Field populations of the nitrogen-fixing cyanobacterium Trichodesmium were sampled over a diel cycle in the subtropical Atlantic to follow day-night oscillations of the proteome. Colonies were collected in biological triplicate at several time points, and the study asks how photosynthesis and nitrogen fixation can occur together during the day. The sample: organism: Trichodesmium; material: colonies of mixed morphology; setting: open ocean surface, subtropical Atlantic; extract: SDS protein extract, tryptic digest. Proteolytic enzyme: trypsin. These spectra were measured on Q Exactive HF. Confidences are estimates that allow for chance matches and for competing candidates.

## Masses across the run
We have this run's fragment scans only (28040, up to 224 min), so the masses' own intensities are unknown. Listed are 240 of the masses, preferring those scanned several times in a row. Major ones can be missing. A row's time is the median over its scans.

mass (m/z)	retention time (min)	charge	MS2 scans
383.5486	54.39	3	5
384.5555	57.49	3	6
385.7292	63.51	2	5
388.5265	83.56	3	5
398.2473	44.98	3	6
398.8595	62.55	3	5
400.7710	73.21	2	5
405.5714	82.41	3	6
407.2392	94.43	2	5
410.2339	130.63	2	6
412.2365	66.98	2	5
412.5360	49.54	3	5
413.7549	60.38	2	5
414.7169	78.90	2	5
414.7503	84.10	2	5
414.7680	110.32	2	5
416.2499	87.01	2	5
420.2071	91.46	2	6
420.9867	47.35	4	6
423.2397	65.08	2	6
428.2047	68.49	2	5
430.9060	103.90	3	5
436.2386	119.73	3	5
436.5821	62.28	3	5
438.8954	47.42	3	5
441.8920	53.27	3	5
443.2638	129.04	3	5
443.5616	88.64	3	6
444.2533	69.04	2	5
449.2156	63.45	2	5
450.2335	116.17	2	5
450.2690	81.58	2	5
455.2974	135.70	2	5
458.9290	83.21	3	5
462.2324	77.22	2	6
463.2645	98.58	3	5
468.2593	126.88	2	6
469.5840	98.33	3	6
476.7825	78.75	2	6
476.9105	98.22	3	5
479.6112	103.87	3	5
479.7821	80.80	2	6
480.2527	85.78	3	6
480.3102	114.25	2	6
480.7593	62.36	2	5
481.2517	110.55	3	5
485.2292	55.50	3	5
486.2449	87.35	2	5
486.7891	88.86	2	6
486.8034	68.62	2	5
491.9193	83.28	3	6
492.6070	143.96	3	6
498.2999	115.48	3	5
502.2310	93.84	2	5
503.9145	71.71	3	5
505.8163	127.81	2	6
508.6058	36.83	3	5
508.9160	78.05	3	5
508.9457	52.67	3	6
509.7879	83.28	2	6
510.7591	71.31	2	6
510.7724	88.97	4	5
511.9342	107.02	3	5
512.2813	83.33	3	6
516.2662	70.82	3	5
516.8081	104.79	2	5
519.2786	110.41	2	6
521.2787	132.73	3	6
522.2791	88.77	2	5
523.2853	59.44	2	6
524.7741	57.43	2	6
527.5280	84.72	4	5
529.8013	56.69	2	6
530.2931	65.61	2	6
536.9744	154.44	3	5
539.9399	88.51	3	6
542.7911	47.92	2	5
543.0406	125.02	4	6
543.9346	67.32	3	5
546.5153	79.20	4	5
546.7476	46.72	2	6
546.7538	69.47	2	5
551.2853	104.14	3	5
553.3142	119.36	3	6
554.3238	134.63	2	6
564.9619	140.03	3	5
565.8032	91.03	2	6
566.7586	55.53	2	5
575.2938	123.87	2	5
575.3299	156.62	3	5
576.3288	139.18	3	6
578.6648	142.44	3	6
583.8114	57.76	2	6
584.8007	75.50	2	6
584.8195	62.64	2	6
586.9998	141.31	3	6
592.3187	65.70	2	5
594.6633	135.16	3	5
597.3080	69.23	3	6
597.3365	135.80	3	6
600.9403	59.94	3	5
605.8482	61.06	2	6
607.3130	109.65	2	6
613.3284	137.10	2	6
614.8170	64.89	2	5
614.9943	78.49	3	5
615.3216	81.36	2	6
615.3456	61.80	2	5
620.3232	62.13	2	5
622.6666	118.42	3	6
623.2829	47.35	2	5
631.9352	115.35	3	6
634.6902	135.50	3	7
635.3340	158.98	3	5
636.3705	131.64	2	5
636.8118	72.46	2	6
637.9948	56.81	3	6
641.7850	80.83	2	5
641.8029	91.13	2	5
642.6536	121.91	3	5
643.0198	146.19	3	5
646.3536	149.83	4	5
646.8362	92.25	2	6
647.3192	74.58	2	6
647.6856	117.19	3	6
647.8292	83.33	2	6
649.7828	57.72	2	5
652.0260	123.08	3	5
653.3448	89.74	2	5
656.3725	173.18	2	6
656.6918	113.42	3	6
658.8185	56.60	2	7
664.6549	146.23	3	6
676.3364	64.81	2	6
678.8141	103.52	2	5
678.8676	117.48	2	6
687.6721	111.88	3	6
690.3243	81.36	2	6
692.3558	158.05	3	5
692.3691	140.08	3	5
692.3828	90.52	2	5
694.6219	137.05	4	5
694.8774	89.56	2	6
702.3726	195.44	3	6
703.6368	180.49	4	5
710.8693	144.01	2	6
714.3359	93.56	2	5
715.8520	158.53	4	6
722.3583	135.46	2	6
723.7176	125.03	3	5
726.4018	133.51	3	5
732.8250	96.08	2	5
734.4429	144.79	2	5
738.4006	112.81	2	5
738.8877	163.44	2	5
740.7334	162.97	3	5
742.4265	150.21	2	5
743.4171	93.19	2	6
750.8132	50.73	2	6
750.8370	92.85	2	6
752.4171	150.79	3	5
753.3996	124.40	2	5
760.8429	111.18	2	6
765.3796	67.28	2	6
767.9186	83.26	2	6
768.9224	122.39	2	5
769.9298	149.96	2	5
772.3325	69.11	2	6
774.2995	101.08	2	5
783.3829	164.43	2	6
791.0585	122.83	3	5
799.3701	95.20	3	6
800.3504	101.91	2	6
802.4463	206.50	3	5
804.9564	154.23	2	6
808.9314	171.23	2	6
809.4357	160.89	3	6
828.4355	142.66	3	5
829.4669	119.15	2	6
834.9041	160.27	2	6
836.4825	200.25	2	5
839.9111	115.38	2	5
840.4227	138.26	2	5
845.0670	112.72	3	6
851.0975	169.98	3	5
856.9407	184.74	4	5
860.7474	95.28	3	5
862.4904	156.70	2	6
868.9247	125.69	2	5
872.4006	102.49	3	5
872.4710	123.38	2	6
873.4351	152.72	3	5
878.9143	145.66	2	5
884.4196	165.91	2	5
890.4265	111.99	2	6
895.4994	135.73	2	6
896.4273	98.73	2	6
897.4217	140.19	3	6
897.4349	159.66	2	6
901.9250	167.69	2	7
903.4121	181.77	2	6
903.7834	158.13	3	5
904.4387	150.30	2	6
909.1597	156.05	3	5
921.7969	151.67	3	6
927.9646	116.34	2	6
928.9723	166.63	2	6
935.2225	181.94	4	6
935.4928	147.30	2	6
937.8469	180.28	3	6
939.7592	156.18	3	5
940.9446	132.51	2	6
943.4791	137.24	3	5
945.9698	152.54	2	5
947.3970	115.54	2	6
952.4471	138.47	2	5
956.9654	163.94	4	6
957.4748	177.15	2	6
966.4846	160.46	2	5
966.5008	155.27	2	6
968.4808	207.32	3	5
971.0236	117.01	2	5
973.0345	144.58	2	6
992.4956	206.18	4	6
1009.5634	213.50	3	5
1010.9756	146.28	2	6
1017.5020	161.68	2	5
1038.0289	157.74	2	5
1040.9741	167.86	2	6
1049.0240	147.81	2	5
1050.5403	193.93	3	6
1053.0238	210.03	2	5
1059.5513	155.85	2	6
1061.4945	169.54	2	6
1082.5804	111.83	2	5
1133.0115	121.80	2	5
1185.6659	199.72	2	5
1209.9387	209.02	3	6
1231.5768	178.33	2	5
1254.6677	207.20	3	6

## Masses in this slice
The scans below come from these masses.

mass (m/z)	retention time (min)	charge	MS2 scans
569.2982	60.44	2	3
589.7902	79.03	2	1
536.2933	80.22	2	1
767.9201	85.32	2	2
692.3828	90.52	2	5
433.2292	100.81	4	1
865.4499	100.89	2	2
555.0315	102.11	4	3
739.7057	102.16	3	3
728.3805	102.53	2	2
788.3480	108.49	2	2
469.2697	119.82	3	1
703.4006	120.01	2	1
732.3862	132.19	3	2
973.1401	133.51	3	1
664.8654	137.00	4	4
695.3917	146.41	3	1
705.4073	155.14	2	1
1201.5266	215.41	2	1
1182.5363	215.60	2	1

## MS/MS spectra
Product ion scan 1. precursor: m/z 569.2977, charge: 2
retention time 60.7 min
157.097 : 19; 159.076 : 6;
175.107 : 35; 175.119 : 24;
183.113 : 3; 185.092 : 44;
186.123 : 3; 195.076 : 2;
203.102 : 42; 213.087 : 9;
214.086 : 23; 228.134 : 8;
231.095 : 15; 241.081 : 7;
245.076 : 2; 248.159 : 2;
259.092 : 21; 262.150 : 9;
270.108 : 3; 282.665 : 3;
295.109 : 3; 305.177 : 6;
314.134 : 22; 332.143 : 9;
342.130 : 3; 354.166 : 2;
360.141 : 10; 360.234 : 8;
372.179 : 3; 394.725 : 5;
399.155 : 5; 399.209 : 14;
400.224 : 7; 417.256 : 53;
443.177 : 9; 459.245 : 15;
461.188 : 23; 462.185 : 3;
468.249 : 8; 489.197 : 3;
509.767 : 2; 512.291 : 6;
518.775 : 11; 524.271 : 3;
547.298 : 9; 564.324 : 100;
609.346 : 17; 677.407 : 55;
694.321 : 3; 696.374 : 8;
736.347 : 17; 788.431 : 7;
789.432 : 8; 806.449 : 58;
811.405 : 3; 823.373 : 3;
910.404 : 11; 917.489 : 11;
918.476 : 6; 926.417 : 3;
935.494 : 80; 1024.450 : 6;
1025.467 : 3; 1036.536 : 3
Interpreted peaks: 175.107 a2; 175.119 y1; 185.092 b2-H2O; 186.123 internal GK; 203.102 b2; 213.087 internal TQ[Deamidated]-H2O; 231.095 internal TQ[Deamidated]; 241.081 internal Q[Deamidated]E-H2O; 259.092 internal Q[Deamidated]E; 282.665 y5++; 314.134 b3-H2O; 332.143 b3; 342.130 internal TQ[Deamidated]E-H2O; 360.141 internal TQ[Deamidated]E; 360.234 y3; 394.725 y7-H2O++; 417.256 y4; 443.177 b4-H2O; 459.245 y8-H2O++; 461.188 b4; 468.249 y8++; 509.767 y9-H2O++; 518.775 y9++; 547.298 y5-NH3; 564.324 y5; 677.407 y6; 806.449 y7; 917.489 y8-H2O; 935.494 y8; 1036.536 y9
Possible sequences:
1. TTQ[Deamidated]EIFGGKR (prob. 99%)

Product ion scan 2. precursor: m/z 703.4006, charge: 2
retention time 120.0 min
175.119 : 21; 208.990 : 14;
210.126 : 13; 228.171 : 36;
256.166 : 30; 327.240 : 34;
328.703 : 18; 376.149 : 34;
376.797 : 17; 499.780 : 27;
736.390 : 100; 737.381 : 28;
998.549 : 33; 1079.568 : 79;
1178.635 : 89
Interpreted peaks: 228.171 b2; 327.240 b3; 376.149 internal PYD; 736.390 y6; 1079.568 y9; 1178.635 y10
Possible sequences:
1. VKVELTPYDLTK (prob. 90%)

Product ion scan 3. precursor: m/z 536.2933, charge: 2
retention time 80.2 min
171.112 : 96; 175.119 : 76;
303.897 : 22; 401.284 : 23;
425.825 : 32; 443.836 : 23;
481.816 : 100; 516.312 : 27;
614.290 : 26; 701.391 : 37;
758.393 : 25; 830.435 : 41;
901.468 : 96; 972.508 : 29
Interpreted peaks: -
Possible sequences: unassigned

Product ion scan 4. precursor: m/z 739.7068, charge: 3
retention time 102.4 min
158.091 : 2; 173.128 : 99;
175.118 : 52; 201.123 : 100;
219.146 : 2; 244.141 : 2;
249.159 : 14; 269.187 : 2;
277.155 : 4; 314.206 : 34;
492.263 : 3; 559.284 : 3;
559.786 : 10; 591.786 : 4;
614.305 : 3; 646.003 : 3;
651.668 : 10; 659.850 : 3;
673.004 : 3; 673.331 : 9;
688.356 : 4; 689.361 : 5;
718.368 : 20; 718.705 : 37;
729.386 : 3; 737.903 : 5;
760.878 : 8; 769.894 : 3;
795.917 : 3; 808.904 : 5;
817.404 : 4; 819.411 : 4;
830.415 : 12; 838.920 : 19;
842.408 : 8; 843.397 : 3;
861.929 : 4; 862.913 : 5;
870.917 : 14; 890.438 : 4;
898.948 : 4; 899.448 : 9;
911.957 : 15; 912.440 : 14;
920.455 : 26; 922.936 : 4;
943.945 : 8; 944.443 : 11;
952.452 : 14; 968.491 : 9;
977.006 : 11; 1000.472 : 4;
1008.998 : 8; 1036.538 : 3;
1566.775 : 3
Interpreted peaks: 158.091 y1-NH3; 173.128 a2; 175.118 y1; 201.123 b2; 249.159 internal LY-CO; 277.155 internal LY; 314.206 b3; 673.004 y17+++; 718.368 precursor-CH4SO+++; 718.705 precursor-CH4SO+++ 13C; 769.894 y13++; 838.920 y15-CH4SO++; 870.917 y15++; 920.455 y16-CH4SO++; 943.945 b17++; 944.443 b17++ 13C; 952.452 y16++; 1008.998 y17++
Possible sequences:
1. SLLYSDITRPGGNM[Oxidation]YTTRR (prob. 45%)
2. SLLYSDVTRP[Oxidation]GGNMYTTR[Methyl]R (prob. 25%)
3. SLLYSDVTRPGGNM[Oxidation]YTTR[Methyl]R (prob. 15%)

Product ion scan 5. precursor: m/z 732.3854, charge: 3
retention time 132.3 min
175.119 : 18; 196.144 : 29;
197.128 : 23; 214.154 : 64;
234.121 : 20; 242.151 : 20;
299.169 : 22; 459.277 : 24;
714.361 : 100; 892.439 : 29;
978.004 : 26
Interpreted peaks: 175.119 y1; 214.154 a2; 242.151 b2; 299.169 b3; 459.277 y3; 714.361 y13++; 892.439 y16++
Possible sequences:
1. QIGLIQDGPEVTIEAGDQRR (prob. 90%)

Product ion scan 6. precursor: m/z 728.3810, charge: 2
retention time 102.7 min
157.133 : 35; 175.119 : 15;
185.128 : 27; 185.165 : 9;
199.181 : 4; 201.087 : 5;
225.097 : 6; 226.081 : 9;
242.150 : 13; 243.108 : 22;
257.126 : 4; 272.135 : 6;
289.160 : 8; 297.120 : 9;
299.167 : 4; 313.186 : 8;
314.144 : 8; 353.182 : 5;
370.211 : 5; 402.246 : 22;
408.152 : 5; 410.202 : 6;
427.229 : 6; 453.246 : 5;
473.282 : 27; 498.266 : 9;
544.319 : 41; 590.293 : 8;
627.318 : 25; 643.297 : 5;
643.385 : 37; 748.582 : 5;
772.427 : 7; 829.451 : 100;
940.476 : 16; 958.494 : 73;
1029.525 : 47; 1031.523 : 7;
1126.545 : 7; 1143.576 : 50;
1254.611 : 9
Interpreted peaks: 157.133 a2; 175.119 y1; 185.128 b2; 201.087 internal AE; 242.150 internal LQ; 243.108 internal QN; 272.135 y2-NH3; 289.160 y2; 313.186 b3; 314.144 internal QNA; 402.246 y3; 410.202 b4-NH3; 427.229 b4; 473.282 y4; 498.266 b5; 544.319 y5; 643.385 y6; 772.427 y7; 829.451 y8; 940.476 y9-H2O; 958.494 y9; 1029.525 y10; 1126.545 y11-NH3; 1143.576 y11; 1254.611 y12-NH3
Possible sequences:
1. ALQNAEGEVAALNR (prob. 99%)

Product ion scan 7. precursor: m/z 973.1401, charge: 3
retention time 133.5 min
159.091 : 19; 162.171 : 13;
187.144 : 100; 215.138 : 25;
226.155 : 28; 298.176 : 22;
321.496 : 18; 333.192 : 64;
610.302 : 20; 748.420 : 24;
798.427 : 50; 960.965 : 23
Interpreted peaks: 159.091 W immonium; 187.144 a2; 215.138 b2; 226.155 internal PK; 298.176 b3-H2O; 333.192 y2; 610.302 b5; 798.427 y6
Possible sequences:
1. TITFM[Oxidation]PKPIFNDNGSGM[Oxidation]HVHQSIWK (prob. 60%)

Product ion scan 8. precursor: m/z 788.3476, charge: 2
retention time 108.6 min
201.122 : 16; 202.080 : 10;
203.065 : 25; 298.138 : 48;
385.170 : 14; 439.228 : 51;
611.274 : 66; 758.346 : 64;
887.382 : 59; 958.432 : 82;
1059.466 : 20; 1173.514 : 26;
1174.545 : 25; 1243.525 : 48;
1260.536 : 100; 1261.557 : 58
Interpreted peaks: 201.122 internal SI; 202.080 internal SN; 203.065 b2; 298.138 b3-H2O; 385.170 b4-H2O; 439.228 y3; 611.274 y5; 758.346 y6; 887.382 y7; 958.432 y8; 1059.466 y9; 1173.514 y10; 1243.525 y11-NH3; 1260.536 y11
Possible sequences:
1. DSISNTAEFGDYTR (prob. 99%)

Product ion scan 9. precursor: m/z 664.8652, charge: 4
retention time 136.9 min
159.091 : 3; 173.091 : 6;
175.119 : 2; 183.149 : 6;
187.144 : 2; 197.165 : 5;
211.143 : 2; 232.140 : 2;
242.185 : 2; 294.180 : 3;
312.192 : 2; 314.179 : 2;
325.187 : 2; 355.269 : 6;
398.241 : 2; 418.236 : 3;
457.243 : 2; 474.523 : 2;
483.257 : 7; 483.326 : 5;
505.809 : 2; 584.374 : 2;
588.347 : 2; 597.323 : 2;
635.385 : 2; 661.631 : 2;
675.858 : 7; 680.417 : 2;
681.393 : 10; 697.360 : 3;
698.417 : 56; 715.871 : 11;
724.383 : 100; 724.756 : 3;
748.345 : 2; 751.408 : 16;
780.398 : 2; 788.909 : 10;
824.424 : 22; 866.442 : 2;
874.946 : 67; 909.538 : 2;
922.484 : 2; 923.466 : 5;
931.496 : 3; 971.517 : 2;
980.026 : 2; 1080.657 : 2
Interpreted peaks: -
Possible sequences: not identified

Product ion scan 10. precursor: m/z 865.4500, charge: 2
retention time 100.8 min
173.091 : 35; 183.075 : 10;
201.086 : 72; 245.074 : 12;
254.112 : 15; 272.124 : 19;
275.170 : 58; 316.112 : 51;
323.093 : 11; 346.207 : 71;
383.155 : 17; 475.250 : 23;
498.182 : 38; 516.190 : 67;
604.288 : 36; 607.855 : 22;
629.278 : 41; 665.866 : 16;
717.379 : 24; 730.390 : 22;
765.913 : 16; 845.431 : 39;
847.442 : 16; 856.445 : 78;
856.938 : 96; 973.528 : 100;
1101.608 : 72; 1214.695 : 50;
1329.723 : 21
Interpreted peaks: 173.091 a2; 183.075 b2-H2O; 201.086 b2; 245.074 internal ED; 254.112 b3-H2O; 272.124 b3; 275.170 y3; 316.112 internal AED; 346.207 y4; 383.155 b4-H2O; 475.250 y5; 498.182 b5-H2O; 516.190 b5; 604.288 y6; 607.855 y11++; 629.278 b6; 717.379 y7; 845.431 y8; 856.445 precursor-H2O++; 856.938 precursor-NH3++; 973.528 y9; 1101.608 y10; 1214.695 y11; 1329.723 y12
Possible sequences:
1. EAAEDIKKQLEEAGAK (prob. 99%)

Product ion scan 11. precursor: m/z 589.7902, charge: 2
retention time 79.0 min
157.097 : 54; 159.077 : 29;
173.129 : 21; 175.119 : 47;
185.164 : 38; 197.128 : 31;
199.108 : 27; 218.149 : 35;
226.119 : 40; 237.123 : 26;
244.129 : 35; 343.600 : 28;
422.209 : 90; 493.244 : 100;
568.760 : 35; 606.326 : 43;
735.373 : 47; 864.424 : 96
Interpreted peaks: 157.097 b2; 159.077 internal SA; 218.149 y2; 226.119 b3-H2O; 244.129 b3; 422.209 y4; 493.244 y5; 606.326 y6; 735.373 y7; 864.424 y8
Possible sequences:
1. GVSAEELAGM[Oxidation]AK (prob. 99%)

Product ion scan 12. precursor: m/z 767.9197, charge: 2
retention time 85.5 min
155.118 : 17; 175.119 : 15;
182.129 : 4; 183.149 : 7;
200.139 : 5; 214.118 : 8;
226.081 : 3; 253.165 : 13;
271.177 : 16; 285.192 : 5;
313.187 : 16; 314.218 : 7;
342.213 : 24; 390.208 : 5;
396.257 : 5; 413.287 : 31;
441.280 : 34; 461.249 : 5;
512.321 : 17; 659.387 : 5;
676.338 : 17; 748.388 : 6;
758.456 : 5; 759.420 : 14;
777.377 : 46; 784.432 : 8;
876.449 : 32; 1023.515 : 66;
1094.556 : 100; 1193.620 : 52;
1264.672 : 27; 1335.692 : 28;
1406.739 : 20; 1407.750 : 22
Interpreted peaks: 175.119 y1; 182.129 b2-H2O; 200.139 b2; 214.118 internal AAA; 253.165 b3-H2O; 271.177 b3; 313.187 internal AAAV; 314.218 a4; 342.213 b4; 390.208 y3; 413.287 a5; 441.280 b5; 461.249 y4; 512.321 b6; 659.387 b7; 676.338 y6; 758.456 b8; 759.420 precursor-NH3++; 777.377 y7; 876.449 y8; 1023.515 y9; 1094.556 y10; 1193.620 y11; 1264.672 y12; 1335.692 y13; 1406.739 y14; 1407.750 y14 13C
Possible sequences:
1. KAAAVAFVTNTASQR (prob. 99%)

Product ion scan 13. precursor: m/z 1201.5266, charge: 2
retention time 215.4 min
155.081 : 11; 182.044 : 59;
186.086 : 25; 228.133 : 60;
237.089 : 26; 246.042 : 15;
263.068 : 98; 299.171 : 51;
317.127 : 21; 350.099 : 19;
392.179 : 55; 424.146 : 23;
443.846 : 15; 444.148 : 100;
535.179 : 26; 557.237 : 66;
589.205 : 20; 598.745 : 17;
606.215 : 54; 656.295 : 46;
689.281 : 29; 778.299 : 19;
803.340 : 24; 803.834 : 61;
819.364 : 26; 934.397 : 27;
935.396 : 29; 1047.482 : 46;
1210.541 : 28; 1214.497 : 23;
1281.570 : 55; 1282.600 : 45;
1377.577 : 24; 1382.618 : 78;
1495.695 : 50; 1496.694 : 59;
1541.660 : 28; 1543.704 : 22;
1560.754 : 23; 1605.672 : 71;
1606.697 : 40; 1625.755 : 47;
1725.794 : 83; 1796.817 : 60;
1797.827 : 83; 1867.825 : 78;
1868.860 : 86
Interpreted peaks: -
Possible sequences: unknown

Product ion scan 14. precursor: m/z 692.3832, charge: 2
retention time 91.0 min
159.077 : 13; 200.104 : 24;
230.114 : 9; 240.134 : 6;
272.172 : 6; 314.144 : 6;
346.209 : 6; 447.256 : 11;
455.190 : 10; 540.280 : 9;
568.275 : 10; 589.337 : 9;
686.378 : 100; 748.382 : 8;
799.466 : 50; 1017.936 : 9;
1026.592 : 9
Interpreted peaks: 159.077 b2; 200.104 internal AQ; 230.114 b3; 240.134 internal PAA; 314.144 internal AQN; 346.209 y4; 447.256 y5; 455.190 b5-NH3; 568.275 b6-NH3; 589.337 y7; 686.378 y8; 799.466 y9; 1026.592 y11
Possible sequences:
1. SAAQNIIPAATGAAK (prob. 99%)

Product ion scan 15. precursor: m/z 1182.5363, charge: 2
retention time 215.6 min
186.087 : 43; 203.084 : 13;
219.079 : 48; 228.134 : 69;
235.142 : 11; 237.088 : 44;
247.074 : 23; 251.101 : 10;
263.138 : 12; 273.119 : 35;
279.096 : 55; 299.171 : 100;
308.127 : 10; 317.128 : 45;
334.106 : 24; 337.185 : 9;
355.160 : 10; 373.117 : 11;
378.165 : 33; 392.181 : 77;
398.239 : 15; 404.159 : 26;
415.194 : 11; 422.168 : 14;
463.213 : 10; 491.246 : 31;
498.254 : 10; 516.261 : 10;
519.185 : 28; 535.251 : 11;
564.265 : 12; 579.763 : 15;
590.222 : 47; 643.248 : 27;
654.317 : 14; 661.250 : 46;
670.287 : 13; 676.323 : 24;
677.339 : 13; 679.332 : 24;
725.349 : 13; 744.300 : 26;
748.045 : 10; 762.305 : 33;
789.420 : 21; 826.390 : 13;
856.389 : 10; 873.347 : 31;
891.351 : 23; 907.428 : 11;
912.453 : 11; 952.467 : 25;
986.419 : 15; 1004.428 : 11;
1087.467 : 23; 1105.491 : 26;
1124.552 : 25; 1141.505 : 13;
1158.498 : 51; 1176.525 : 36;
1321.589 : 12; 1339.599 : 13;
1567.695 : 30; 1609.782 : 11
Interpreted peaks: 186.087 internal GQ; 203.084 internal AM; 219.079 a2; 228.134 internal IN; 235.142 internal YV-CO; 237.088 y2; 247.074 b2; 251.101 internal DY-CO; 263.138 internal YV; 273.119 internal SGQ; 279.096 internal DY; 299.171 internal INA; 308.127 y3; 317.128 internal NAM; 334.106 b3; 373.117 b4-H2O; 378.165 internal DYV; 392.181 internal YLD; 398.239 internal VINA; 404.159 y4-H2O; 422.168 y4; 491.246 internal LDYV; 519.185 b5; 535.251 y5; 590.222 b6; 643.248 b7-H2O; 661.250 b7; 744.300 b8-H2O; 762.305 b8; 873.347 b9-H2O; 891.351 b9; 986.419 b10-H2O; 1004.428 b10; 1087.467 b11-H2O; 1105.491 b11; 1158.498 b12-H2O; 1176.525 b12; 1321.589 b13-H2O; 1339.599 b13; 1567.695 b15
Possible sequences:
1. DMSGQAATELTAYLDYVINAMS (prob. 99%)

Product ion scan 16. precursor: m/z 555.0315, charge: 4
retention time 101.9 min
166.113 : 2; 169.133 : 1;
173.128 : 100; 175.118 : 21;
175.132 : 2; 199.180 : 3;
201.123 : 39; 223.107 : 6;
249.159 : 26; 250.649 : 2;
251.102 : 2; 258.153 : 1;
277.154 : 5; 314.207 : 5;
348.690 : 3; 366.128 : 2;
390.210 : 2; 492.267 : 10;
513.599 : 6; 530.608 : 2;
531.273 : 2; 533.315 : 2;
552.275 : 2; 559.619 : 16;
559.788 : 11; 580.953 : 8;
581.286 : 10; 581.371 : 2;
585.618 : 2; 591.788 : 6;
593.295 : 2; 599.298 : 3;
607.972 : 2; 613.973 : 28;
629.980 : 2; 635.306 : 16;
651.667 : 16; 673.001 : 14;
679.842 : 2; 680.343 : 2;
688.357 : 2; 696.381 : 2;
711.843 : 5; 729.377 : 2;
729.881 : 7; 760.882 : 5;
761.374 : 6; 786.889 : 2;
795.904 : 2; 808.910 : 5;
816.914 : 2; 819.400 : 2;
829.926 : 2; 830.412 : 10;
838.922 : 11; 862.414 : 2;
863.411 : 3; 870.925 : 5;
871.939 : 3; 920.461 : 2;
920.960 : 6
Interpreted peaks: -
Possible sequences: unassigned

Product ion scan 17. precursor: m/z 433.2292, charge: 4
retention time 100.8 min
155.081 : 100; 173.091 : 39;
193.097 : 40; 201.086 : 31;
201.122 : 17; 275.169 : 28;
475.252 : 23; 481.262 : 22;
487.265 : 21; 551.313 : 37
The same neutral mass as scan 10, at another charge and at about the same time. The peaks in common include scan 10's b2, y3 and y5.
Interpreted peaks: 173.091 a2; 201.086 b2; 201.122 y2-NH3; 275.169 y3; 475.252 y5; 487.265 y9++; 551.313 y10++
Possible sequences:
1. EAAEDIKKQLEEAGAK (prob. 90%)

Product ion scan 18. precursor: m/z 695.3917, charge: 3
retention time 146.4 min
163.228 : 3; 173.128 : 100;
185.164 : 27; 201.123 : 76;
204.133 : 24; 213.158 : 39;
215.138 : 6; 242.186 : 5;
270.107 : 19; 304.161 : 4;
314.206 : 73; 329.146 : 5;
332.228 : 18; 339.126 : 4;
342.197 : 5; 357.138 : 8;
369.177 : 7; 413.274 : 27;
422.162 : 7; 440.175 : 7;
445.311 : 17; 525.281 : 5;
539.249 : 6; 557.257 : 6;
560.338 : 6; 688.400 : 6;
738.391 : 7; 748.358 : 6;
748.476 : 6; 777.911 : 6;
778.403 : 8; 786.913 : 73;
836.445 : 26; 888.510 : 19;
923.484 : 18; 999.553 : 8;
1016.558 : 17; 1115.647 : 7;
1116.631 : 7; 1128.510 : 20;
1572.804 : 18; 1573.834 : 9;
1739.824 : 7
Interpreted peaks: 173.128 a2; 185.164 internal LV-CO; 201.123 b2; 204.133 y2; 213.158 internal LV; 242.186 internal LK; 270.107 internal PGD; 314.206 b3; 332.228 y3; 357.138 internal PGDS; 369.177 internal VPGD; 413.274 b4; 445.311 y4; 557.257 internal PGDSTV; 560.338 y5; 688.400 y6; 738.391 y14++; 777.911 y15-H2O++; 778.403 y15-NH3++; 786.913 y15++; 836.445 y16++; 888.510 y8; 1115.647 y10; 1572.804 y15
Possible sequences:
1. SILVVPGDSTVQSIQDLKGK (prob. 99%)

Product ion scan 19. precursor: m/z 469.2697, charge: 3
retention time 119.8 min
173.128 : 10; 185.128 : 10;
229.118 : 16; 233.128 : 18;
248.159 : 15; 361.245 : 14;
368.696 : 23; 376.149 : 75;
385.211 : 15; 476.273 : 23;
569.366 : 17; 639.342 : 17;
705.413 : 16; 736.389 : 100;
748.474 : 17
Interpreted peaks: 229.118 internal VE; 248.159 y2; 361.245 y3; 368.696 y6++; 376.149 internal PYD; 476.273 y4; 569.366 b5; 639.342 y5; 736.389 y6
Possible sequences:
1. VKVELTPYDLTK (prob. 99%)

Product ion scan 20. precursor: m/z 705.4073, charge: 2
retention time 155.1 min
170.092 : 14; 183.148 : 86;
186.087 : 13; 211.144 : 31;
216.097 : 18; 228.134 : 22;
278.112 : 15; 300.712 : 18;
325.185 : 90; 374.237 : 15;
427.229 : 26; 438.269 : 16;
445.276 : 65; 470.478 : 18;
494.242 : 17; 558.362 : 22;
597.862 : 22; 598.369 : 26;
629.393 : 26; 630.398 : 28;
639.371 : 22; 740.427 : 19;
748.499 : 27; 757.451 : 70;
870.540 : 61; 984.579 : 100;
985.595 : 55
Interpreted peaks: 183.148 internal PL-CO; 186.087 internal AN; 211.144 internal PL; 216.097 b3; 228.134 internal LN; 325.185 internal PLN; 374.237 y3; 427.229 internal NIQA; 438.269 internal PLNI; 445.276 y4; 558.362 y5; 597.862 y11++; 598.369 y11++ 13C; 629.393 y6; 639.371 y12-H2O++; 740.427 y7-NH3; 757.451 y7; 870.540 y8; 984.579 y9
Possible sequences:
1. GGTPLNIQAIANIK (prob. 99%)

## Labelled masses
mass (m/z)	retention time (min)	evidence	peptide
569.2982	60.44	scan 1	TTQ[Deamidated]EIFGGKR
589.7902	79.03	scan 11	GVSAEELAGM[Oxidation]AK
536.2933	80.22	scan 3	not assigned
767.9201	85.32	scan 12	KAAAVAFVTNTASQR
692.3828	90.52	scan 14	SAAQNIIPAATGAAK
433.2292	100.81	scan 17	EAAEDIKKQLEEAGAK
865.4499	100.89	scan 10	EAAEDIKKQLEEAGAK
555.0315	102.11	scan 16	not assigned
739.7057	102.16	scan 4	SLLYSDITRPGGNM[Oxidation]YTTRR (only a guess)
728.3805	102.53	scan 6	ALQNAEGEVAALNR
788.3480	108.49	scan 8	DSISNTAEFGDYTR
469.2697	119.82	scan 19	VKVELTPYDLTK
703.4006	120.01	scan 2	VKVELTPYDLTK
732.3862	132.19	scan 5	QIGLIQDGPEVTIEAGDQRR
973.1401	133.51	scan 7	TITFM[Oxidation]PKPIFNDNGSGM[Oxidation]HVHQSIWK (uncertain)
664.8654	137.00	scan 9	not assigned
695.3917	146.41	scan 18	SILVVPGDSTVQSIQDLKGK
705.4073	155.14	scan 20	GGTPLNIQAIANIK
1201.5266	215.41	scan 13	not assigned
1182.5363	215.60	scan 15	DMSGQAATELTAYLDYVINAMS